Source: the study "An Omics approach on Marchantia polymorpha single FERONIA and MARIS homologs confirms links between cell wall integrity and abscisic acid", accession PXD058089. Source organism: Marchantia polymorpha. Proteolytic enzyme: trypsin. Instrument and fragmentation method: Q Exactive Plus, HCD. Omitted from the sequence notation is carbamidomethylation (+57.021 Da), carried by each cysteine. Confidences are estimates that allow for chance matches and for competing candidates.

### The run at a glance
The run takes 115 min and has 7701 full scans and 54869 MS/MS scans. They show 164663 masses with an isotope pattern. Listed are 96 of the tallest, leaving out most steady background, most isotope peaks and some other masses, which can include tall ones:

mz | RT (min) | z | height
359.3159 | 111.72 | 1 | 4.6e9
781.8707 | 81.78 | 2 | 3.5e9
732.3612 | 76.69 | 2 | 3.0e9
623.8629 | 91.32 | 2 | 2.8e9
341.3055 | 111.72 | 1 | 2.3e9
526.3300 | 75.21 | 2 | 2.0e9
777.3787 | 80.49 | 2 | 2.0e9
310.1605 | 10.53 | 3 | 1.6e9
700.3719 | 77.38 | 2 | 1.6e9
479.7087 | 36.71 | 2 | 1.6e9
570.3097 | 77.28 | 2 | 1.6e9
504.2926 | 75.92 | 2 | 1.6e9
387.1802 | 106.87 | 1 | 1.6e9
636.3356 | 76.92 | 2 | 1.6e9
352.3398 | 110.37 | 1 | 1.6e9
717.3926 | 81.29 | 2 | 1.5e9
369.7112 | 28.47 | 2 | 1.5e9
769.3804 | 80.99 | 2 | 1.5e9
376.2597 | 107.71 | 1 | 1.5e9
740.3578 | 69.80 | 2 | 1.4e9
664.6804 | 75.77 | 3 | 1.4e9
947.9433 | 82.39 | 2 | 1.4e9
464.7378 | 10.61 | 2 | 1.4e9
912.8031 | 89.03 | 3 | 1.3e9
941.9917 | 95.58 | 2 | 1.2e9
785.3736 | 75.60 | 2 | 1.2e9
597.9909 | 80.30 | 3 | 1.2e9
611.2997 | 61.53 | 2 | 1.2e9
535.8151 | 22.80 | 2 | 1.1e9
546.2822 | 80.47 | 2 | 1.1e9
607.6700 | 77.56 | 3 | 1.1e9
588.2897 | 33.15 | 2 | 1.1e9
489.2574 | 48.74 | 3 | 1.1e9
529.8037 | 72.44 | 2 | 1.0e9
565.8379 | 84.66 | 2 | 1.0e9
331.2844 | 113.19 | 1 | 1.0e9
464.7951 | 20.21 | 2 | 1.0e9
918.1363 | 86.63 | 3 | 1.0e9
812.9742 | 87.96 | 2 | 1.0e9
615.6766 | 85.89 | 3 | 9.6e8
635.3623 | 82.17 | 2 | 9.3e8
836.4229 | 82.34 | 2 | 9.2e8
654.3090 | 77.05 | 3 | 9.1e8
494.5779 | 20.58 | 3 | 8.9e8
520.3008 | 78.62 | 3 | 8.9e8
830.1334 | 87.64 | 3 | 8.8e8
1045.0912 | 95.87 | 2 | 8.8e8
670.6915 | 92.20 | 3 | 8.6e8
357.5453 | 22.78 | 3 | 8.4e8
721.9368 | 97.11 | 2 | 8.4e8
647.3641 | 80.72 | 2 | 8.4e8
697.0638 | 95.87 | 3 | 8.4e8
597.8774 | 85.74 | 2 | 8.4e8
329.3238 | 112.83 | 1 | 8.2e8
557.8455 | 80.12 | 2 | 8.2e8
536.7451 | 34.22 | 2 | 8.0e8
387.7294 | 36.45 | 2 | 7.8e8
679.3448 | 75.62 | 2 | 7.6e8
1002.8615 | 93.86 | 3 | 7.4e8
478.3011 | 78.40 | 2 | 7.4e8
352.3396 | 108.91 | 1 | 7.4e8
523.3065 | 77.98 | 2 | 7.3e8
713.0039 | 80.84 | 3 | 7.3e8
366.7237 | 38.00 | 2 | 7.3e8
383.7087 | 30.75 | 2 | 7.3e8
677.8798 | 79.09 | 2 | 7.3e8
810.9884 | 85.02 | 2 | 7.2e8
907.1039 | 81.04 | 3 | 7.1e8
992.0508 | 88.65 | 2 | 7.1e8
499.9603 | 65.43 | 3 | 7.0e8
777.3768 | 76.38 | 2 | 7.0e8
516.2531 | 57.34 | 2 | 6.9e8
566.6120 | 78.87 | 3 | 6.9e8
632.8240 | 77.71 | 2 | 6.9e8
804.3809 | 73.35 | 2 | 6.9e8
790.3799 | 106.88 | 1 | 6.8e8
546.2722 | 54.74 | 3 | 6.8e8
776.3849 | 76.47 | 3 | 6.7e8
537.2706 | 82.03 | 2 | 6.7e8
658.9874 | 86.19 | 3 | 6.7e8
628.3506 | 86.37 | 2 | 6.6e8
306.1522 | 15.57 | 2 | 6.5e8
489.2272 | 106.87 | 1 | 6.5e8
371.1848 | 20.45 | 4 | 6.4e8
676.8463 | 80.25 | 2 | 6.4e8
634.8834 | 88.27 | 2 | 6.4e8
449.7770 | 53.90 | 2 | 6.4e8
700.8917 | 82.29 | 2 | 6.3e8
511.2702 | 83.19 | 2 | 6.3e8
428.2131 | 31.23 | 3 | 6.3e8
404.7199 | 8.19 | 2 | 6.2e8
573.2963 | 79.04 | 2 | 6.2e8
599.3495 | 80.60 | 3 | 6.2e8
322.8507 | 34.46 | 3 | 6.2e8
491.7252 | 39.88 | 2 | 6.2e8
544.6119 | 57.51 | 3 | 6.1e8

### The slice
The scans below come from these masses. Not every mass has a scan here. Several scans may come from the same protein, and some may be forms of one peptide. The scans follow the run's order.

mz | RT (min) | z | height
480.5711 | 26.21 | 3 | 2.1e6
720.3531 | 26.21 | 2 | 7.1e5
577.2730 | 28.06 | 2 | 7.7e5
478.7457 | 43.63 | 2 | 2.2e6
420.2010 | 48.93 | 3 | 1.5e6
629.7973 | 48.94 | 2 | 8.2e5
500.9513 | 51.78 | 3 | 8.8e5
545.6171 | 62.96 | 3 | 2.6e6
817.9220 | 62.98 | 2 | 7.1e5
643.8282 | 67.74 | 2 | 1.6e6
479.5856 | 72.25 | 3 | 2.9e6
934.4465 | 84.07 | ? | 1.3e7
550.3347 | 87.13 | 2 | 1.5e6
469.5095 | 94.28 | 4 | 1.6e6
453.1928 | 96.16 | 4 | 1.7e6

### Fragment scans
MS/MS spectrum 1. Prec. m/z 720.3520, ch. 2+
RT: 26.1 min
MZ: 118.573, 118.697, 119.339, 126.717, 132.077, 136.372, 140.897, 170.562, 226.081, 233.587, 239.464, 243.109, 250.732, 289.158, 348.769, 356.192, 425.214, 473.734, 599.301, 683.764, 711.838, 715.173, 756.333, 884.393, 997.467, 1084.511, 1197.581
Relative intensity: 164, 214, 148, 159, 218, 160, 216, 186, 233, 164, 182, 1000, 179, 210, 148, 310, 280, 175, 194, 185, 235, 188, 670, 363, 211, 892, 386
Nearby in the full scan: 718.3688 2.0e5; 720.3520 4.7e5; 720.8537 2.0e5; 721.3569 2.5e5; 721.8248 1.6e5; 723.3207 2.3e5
Possible identities:
1. NQLSLQGSHGEGGR: 0.90
Assigned peaks: 243.109: b2; 1084.511: y11; 756.333: y8; 1197.581: y12; 884.393: y9; 356.192: b3; 425.214: b4-H2O; 711.838: p-NH3++; 226.081: b2-NH3; 997.467: y10; 289.158: y3; 599.301: y12++

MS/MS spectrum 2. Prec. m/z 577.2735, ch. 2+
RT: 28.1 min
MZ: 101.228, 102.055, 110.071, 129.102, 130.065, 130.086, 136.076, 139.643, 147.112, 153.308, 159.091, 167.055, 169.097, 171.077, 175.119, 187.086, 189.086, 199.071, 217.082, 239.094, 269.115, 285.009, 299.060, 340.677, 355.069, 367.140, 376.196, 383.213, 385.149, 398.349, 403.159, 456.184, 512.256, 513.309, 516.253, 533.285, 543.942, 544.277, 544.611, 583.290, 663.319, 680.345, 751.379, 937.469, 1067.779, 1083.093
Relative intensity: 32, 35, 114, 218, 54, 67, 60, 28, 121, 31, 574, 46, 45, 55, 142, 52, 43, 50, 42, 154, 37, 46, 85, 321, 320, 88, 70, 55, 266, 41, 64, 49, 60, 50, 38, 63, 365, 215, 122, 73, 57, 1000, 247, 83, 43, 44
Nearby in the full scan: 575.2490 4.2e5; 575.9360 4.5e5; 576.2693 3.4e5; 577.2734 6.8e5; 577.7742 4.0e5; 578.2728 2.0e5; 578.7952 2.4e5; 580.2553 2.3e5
Possible identities:
1. ESWAPAEHAR: 0.99
Assigned peaks: 680.345: y6; 159.091: Imm-W; 340.677: y6++; 385.149: b3-H2O; 751.379: y7; 175.119: y1; 110.071: Imm-H; 937.469: y8; 583.290: y5; 376.196: y7++; 403.159: b3; 512.256: y4; 663.319: y6-NH3; 383.213: y3; 199.071: b2-H2O; 456.184: b4-H2O; 169.097: AP internal; 189.086: a2; 217.082: b2; 102.055: a1

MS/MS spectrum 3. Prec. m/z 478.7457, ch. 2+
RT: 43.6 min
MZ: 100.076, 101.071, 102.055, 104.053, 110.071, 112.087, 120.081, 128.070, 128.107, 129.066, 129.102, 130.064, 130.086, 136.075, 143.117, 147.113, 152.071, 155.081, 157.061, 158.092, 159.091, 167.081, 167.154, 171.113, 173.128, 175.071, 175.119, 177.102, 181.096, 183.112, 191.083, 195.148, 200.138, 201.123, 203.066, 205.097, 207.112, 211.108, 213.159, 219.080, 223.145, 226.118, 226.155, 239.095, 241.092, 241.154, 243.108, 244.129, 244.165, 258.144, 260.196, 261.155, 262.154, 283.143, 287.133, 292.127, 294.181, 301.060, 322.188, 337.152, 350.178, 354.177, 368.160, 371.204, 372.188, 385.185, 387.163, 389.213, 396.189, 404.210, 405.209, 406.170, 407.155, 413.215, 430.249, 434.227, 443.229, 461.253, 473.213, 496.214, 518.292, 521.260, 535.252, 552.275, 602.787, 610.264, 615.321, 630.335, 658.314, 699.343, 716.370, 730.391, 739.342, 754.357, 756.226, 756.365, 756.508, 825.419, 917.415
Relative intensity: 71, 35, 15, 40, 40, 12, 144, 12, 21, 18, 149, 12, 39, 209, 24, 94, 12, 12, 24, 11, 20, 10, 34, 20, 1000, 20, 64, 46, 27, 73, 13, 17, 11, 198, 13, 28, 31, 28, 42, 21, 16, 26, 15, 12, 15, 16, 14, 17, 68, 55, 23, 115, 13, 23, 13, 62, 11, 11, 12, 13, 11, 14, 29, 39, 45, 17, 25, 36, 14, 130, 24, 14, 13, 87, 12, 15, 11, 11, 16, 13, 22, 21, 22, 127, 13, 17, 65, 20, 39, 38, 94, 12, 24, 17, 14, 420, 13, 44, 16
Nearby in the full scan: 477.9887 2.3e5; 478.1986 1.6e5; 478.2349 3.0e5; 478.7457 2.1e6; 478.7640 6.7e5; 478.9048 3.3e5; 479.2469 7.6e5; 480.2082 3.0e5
Possible identities:
1. SLGFYQNK: 0.99
Assigned peaks: 173.128: a2; 756.365: y6; 136.075: Imm-Y; 201.123: b2; 129.102: y1-H2O; 120.081: Imm-F; 552.275: y4; 261.155: y2; 147.113: y1; 183.112: b2-H2O; 292.127: YQ internal; 258.144: b3; 177.102: GF-CO internal; 372.188: y3-NH3; 130.086: y1-NH3; 371.204: y3-H2O; 699.343: y5; 389.213: y3; 101.071: Imm-Q; 368.160: GFY internal; 205.097: GF internal; 405.209: b4; 143.117: LG-CO internal; 739.342: y6-NH3; 535.252: y4-NH3; 171.113: LG internal; 244.129: y2-NH3; 243.108: QN internal; 406.170: YQN internal; 496.214: GFYQ internal; 350.178: y5++

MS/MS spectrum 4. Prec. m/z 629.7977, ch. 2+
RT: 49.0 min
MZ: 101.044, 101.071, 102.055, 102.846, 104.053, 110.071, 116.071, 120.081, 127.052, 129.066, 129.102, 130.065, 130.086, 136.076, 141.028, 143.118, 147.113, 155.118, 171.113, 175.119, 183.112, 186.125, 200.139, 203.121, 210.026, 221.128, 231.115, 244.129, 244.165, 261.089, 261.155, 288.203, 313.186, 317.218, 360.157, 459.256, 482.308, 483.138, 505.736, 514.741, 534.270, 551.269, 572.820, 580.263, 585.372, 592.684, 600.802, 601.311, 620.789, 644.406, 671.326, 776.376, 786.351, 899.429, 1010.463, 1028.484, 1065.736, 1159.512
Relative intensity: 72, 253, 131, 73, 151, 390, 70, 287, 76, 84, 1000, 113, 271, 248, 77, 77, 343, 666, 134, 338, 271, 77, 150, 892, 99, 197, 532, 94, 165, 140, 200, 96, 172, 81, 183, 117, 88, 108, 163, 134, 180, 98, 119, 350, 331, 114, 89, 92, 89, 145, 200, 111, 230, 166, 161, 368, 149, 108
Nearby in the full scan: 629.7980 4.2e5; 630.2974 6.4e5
Possible identities:
1. VMELDHSWNK: 0.99
Assigned peaks: 129.102: y1-H2O; 203.121: a2; 231.115: b2; 110.071: Imm-H; 1028.484: y8; 580.263: y9++; 147.113: y1; 130.086: y1-NH3; 786.351: y6; 261.155: y2; 671.326: y5; 360.157: b3; 534.270: y4; 899.429: y7; 505.736: y8-H2O++; 1010.463: y8-H2O; 104.053: Imm-M; 261.089: ME internal; 514.741: y8++; 102.055: Imm-E; 1159.512: y9; 244.129: y2-NH3; 620.789: p-H2O++

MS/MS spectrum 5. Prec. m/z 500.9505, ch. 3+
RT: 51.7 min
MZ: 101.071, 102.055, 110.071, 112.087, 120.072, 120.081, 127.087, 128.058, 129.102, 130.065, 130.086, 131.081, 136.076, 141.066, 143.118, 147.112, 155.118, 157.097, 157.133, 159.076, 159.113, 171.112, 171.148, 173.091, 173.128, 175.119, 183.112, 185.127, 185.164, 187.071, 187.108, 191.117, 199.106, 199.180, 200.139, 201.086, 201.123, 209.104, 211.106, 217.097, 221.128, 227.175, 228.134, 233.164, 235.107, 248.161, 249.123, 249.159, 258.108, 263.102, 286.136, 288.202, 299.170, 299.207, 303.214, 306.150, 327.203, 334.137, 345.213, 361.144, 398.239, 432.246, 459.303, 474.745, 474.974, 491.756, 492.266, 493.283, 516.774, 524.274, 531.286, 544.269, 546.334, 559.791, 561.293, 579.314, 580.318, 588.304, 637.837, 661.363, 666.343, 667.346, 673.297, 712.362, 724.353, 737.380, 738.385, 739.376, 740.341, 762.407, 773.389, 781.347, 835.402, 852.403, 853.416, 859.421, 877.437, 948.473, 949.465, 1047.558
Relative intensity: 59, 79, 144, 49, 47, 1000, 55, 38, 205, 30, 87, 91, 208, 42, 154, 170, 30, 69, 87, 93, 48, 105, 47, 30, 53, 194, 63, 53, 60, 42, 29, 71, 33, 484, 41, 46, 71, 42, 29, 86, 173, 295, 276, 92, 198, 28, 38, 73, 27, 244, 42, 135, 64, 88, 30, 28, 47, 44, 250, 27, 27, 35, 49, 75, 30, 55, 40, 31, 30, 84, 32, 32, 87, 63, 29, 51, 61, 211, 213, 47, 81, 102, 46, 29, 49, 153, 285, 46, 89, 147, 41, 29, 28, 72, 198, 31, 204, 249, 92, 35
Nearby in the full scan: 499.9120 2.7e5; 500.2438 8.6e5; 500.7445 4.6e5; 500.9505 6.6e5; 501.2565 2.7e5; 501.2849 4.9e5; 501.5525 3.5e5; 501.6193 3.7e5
Possible identities:
1. LLVGAVADTDSGVRK: 0.99
Assigned peaks: 199.180: a2; 227.175: b2; 228.134: VGA internal; 948.473: y9; 637.837: y13++; 588.304: y12++; 129.102: y1-H2O; 877.437: y8; 147.112: y1; 762.407: y7; 546.334: y5; 130.086: y1-NH3; 524.274: y10++; 474.745: y9++; 299.170: GAVA internal; 559.791: y11++; 459.303: y4; 112.087: Imm-R-NH3; 661.363: y6; 327.203: VGAV internal; 859.421: y8-H2O; 303.214: y2
Probable second peptide in the scan: FDASSFPTK (2+, m/z 500.24): 248.161: y2; 263.102: b2; 334.137: b3; 345.213: y3; 579.314: y5; 666.343: y6; 737.380: y7; 852.403: y8

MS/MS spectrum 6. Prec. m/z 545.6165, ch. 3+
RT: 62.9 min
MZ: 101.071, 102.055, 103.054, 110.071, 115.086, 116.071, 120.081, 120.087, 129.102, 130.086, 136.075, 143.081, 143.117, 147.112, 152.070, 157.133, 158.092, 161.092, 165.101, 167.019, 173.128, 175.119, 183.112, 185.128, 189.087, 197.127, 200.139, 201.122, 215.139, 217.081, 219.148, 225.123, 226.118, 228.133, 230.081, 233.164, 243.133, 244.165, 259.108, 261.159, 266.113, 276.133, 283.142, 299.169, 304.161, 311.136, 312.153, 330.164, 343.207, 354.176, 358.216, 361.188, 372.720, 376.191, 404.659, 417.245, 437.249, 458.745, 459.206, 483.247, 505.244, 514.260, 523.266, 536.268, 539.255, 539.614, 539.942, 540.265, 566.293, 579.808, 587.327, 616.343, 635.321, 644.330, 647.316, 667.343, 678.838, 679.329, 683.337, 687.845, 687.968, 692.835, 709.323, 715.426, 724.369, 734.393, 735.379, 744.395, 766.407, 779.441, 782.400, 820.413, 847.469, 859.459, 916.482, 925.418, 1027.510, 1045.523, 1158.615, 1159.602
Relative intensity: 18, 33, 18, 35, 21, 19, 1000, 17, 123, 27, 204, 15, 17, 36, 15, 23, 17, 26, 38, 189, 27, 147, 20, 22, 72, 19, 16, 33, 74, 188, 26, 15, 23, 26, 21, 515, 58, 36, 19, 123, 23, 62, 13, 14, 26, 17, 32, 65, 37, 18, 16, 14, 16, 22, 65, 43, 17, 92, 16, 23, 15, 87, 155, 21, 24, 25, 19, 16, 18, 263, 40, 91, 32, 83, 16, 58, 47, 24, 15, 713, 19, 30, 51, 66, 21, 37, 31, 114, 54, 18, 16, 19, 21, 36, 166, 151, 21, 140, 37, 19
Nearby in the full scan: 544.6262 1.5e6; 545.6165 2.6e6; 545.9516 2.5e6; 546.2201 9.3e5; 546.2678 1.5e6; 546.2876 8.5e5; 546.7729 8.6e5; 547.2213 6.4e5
Possible identities:
1. FLSEIEGDKAQLER: 0.99
Assigned peaks: 120.081: Imm-F; 687.845: y12++; 233.164: a2; 579.808: y10++; 217.081: SE internal; 916.482: y8; 523.266: y9++; 175.119: y1; 1045.523: y9; 261.159: b2; 458.745: y8++; 616.343: y5; 514.260: y9-H2O++; 644.330: y11++; 215.139: EI-CO internal; 189.087: SE-CO internal; 330.164: LSE internal; 243.133: EI internal; 678.838: y12-H2O++; 417.245: y3; 1158.615: y10; 859.459: y7; 102.055: Imm-E; 201.122: LS internal; 635.321: y11-H2O++; 312.153: LSE-H2O internal; 735.379: y13-H2O++; 173.128: LS-CO internal; 304.161: y2; 539.614: p-H2O+++; 679.329: y12-NH3++; 1027.510: y9-H2O; 183.112: LS-H2O internal; 539.942: p-NH3+++; 101.071: Imm-Q; 158.092: y1-NH3; 372.720: y6++; 200.139: KA internal; 459.206: SEIE internal; 225.123: EI-H2O internal

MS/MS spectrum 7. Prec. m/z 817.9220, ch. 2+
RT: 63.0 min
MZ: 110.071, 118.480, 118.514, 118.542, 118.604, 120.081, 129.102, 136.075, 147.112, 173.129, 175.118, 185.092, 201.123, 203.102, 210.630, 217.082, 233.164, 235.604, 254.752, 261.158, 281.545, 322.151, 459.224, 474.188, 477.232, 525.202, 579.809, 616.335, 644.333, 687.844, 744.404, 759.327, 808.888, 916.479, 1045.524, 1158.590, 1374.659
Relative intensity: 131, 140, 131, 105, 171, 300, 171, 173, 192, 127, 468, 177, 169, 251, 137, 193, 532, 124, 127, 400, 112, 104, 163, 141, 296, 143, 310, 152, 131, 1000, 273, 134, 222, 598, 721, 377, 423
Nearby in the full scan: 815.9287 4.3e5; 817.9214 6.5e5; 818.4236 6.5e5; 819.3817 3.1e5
The same neutral mass as scan 6, in a different charge state and at about the same time. Shared peaks include that scan's y1, y5, y8, y9, y10, y10++, y11++ and y12++.
Possible identities:
1. FLSEIEGDKAQLER: 0.99
Assigned peaks: 687.844: y12++; 1045.524: y9; 916.479: y8; 233.164: a2; 175.118: y1; 1374.659: y12; 261.158: b2; 1158.590: y10; 579.809: y10++; 120.081: Imm-F; 477.232: b4; 217.082: SE internal; 201.123: LS internal; 459.224: b4-H2O; 616.335: y5; 644.333: y11++; 173.129: LS-CO internal

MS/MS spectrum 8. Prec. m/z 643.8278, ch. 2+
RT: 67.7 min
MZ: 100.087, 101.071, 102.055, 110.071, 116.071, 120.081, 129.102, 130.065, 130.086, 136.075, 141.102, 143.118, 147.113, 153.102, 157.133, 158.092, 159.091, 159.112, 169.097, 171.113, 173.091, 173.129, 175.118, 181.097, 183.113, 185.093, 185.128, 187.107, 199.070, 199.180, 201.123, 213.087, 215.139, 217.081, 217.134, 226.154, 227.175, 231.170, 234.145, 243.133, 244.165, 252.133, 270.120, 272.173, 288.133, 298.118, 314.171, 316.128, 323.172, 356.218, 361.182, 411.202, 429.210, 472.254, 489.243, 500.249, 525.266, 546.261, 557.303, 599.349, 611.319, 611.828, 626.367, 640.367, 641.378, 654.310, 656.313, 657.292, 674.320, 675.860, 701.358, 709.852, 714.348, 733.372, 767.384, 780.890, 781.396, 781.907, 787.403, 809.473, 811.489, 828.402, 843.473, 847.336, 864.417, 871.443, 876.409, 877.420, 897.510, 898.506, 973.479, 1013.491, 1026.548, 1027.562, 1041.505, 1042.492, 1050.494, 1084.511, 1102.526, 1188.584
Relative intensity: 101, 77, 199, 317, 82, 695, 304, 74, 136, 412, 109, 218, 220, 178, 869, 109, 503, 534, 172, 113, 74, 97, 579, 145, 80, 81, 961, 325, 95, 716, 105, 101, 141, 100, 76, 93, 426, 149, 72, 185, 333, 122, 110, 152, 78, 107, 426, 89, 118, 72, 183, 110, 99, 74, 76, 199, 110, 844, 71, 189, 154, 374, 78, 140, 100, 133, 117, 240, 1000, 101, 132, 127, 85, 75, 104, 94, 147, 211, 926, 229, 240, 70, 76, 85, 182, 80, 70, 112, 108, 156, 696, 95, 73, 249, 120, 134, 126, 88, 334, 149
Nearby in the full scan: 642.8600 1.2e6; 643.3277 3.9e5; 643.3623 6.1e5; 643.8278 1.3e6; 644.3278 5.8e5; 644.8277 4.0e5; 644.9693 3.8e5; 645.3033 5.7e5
Possible identities:
1. ALEWLQGQGER: 0.99
Assigned peaks: 674.320: y6; 185.128: b2; 787.403: y7; 157.133: a2; 546.261: y5; 973.479: y8; 175.118: y1; 159.091: Imm-W; 314.171: b3; 1102.526: y9; 657.292: y6-NH3; 102.055: Imm-E; 500.249: b4; 361.182: y3; 656.313: y6-H2O; 411.202: LEW-H2O internal; 158.092: y1-NH3; 429.210: LEW internal; 1084.511: y9-H2O; 101.071: Imm-Q; 489.243: y4; 472.254: a4

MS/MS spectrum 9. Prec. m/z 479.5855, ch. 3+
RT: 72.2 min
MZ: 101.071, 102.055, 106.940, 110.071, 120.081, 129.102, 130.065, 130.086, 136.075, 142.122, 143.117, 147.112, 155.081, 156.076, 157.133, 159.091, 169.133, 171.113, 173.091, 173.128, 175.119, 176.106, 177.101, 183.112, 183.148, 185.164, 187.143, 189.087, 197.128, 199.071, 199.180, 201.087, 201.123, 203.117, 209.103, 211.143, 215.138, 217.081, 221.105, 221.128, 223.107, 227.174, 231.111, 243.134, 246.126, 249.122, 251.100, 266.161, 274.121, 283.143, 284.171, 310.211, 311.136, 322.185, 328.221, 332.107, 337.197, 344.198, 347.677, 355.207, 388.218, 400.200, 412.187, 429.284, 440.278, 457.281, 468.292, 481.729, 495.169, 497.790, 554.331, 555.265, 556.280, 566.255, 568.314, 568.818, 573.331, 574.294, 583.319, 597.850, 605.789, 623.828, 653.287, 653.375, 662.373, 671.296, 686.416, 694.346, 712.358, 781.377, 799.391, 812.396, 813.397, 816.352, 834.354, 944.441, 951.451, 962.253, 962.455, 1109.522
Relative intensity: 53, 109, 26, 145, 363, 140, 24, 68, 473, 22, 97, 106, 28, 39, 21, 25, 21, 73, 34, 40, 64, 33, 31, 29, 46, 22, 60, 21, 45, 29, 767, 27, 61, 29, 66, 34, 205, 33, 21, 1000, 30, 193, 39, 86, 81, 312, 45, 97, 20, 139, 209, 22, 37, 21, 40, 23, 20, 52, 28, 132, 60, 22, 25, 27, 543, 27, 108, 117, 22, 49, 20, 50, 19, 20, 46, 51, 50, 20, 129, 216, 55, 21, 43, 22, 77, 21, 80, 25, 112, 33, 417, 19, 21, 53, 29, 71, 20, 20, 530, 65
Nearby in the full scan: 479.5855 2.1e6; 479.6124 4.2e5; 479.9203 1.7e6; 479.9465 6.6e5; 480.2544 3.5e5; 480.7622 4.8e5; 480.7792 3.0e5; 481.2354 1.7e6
Possible identities:
1. LLTFYSEDLAHK: 0.99
Assigned peaks: 221.128: TF-CO internal; 199.180: a2; 962.455: y8; 136.075: Imm-Y; 799.391: y7; 120.081: Imm-F; 249.122: TF internal; 284.171: y2; 215.138: LT internal; 227.174: b2; 110.071: Imm-H; 129.102: y1-H2O; 283.143: FY-CO internal; 355.207: y3; 583.319: y5; 481.729: y8++; 712.358: y6; 102.055: Imm-E; 468.292: y4; 147.112: y1; 266.161: y2-H2O; 944.441: y8-H2O; 130.086: y1-NH3; 209.103: AH internal; 1109.522: y9; 187.143: LT-CO internal; 605.789: y10++; 555.265: y9++; 197.128: LT-H2O internal; 251.100: YS internal; 328.221: b3; 231.111: TF-H2O internal; 311.136: FY internal; 217.081: SE internal; 781.377: y7-H2O; 223.107: YS-CO internal; 199.071: SE-H2O internal; 347.677: y6-H2O++; 457.281: b4-H2O; 694.346: y6-H2O; 412.187: TFY internal; 332.107: SED internal; 495.169: YSED internal; 310.211: b3-H2O; 400.200: y7++; 322.185: LAH internal; 189.087: SE-CO internal; 951.451: b8-H2O; 337.197: y3-H2O

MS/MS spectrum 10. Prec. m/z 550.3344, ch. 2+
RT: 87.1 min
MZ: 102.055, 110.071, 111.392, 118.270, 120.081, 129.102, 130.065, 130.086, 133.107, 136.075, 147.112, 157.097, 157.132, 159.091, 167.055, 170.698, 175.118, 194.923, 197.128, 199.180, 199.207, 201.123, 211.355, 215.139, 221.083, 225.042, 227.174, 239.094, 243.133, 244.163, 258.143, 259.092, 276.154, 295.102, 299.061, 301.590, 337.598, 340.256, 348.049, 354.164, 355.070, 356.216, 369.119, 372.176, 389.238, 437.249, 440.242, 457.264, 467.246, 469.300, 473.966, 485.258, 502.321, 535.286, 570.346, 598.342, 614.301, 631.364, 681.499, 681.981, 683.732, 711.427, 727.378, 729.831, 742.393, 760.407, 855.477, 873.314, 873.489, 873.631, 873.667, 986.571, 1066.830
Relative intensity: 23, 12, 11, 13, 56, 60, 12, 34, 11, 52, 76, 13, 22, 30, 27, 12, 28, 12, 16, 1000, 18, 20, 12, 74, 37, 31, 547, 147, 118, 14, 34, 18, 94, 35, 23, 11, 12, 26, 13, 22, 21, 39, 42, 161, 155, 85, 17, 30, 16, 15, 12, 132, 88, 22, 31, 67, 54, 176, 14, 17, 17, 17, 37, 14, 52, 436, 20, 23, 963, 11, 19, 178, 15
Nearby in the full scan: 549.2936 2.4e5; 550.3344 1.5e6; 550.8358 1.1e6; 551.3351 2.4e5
Possible identities:
1. LLIEEILEK: 0.99
Assigned peaks: 199.180: a2; 873.489: y7; 227.174: b2; 760.407: y6; 986.571: y8; 631.364: y5; 372.176: IEE internal; 389.238: y3; 485.258: LIEE internal; 243.133: IE internal; 276.154: y2; 502.321: y4; 437.249: y7++; 147.112: y1; 215.139: IE-CO internal; 598.342: b5; 129.102: y1-H2O; 742.393: y6-H2O; 356.216: LIE internal; 130.086: y1-NH3; 258.143: y2-H2O; 570.346: a5; 340.256: b3; 102.055: Imm-E; 354.164: IEE-H2O internal; 855.477: y7-H2O; 259.092: EE internal; 711.427: b6; 469.300: b4

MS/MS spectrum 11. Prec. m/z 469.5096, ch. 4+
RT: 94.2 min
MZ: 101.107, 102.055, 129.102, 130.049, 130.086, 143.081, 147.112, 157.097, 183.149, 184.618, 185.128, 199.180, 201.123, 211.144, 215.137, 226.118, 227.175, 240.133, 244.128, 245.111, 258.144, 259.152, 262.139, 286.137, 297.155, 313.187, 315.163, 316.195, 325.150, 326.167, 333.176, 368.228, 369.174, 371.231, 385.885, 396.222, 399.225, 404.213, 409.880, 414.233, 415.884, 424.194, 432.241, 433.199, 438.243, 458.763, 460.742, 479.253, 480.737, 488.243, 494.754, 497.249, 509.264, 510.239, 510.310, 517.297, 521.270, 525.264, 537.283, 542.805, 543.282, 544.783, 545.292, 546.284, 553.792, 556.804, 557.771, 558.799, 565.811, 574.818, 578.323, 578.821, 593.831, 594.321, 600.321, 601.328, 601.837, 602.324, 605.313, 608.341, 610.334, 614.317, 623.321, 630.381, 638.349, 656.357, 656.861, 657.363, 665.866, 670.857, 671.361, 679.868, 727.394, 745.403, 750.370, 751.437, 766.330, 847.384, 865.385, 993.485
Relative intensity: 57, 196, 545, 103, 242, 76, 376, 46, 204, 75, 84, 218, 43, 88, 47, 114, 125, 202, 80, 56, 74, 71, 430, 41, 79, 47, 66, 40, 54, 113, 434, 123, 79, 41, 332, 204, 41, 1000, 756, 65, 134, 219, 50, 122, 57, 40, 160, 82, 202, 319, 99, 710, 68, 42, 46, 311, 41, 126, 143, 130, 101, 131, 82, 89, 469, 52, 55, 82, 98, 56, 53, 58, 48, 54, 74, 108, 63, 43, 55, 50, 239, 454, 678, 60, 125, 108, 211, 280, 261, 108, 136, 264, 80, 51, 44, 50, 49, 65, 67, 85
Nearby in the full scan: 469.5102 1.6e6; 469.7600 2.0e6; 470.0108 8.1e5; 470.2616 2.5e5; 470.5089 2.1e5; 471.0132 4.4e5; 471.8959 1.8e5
Possible identities: not identified

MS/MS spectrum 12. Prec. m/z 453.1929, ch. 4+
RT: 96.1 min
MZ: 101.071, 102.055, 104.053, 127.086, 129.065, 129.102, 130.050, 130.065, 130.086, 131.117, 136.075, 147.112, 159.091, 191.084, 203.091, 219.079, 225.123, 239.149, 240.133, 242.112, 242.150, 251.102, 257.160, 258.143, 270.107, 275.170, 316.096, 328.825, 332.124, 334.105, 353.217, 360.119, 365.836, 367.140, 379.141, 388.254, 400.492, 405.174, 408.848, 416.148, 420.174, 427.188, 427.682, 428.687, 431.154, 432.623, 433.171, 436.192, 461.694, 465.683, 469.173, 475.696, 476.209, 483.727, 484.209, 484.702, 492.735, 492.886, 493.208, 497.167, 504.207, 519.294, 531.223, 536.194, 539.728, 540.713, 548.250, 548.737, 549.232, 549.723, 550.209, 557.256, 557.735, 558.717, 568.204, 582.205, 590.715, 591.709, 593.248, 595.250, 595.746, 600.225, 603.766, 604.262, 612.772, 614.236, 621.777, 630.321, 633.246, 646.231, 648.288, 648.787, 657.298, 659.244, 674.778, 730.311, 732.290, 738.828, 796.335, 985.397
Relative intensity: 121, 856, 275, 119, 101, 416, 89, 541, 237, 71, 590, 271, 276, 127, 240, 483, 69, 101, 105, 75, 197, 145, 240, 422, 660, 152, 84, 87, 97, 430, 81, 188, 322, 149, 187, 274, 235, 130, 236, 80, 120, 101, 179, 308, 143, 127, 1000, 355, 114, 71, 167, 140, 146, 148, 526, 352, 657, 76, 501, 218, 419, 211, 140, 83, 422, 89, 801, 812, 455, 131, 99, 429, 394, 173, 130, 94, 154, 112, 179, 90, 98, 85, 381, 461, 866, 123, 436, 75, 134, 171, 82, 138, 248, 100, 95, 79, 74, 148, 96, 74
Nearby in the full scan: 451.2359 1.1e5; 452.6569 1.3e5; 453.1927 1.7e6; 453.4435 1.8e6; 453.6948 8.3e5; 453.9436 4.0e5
Possible identities: unassigned

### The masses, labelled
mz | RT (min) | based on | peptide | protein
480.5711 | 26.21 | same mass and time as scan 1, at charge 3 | NQLSLQGSHGEGGR | Serine/threonine-protein kinase TOR (A0AAF6BS20)
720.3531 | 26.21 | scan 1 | NQLSLQGSHGEGGR | Serine/threonine-protein kinase TOR (A0AAF6BS20)
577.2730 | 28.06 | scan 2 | ESWAPAEHAR | Serine/threonine-protein kinase TOR (A0AAF6BS20)
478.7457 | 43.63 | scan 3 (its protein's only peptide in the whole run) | SLGFYQNK | DUF3143 domain-containing protein (A0A176W598) (rests on one peptide)
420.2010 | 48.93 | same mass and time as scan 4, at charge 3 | VMELDHSWNK | Starch synthase, chloroplastic/amyloplastic (A0AAF6ATI1)
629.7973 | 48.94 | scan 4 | VMELDHSWNK | Starch synthase, chloroplastic/amyloplastic (A0AAF6ATI1)
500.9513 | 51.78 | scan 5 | LLVGAVADTDSGVRK | Serine/threonine-protein kinase TOR (A0AAF6BS20)
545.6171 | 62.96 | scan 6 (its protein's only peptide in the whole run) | FLSEIEGDKAQLER | RING-type domain-containing protein (A0A176WPE5) (rests on one peptide)
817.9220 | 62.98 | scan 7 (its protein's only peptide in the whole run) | FLSEIEGDKAQLER | RING-type domain-containing protein (A0A176WPE5) (rests on one peptide)
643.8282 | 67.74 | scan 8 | ALEWLQGQGER | Serine/threonine-protein kinase TOR (A0AAF6BS20)
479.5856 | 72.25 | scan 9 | LLTFYSEDLAHK | Starch synthase, chloroplastic/amyloplastic (A0AAF6ATI1)
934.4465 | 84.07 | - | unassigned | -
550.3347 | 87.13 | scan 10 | LLIEEILEK | Serine/threonine-protein kinase TOR (A0AAF6BS20)
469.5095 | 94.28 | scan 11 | unassigned | -
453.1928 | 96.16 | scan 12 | unassigned | -

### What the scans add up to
- Scans 1, 2, 5, 8 and 10: 5 peptides of Serine/threonine-protein kinase TOR (Mp_6g14650, A0AAF6BS20). These scans cover residues 107-117, 515-538, 770-783 and 1395-1404 of its 2440 residues.
- Scans 4 and 9: 2 peptides of Starch synthase, chloroplastic/amyloplastic (Mp_1g23570, A0AAF6ATI1). These scans cover residues 603-614 and 707-716 of its 731 residues.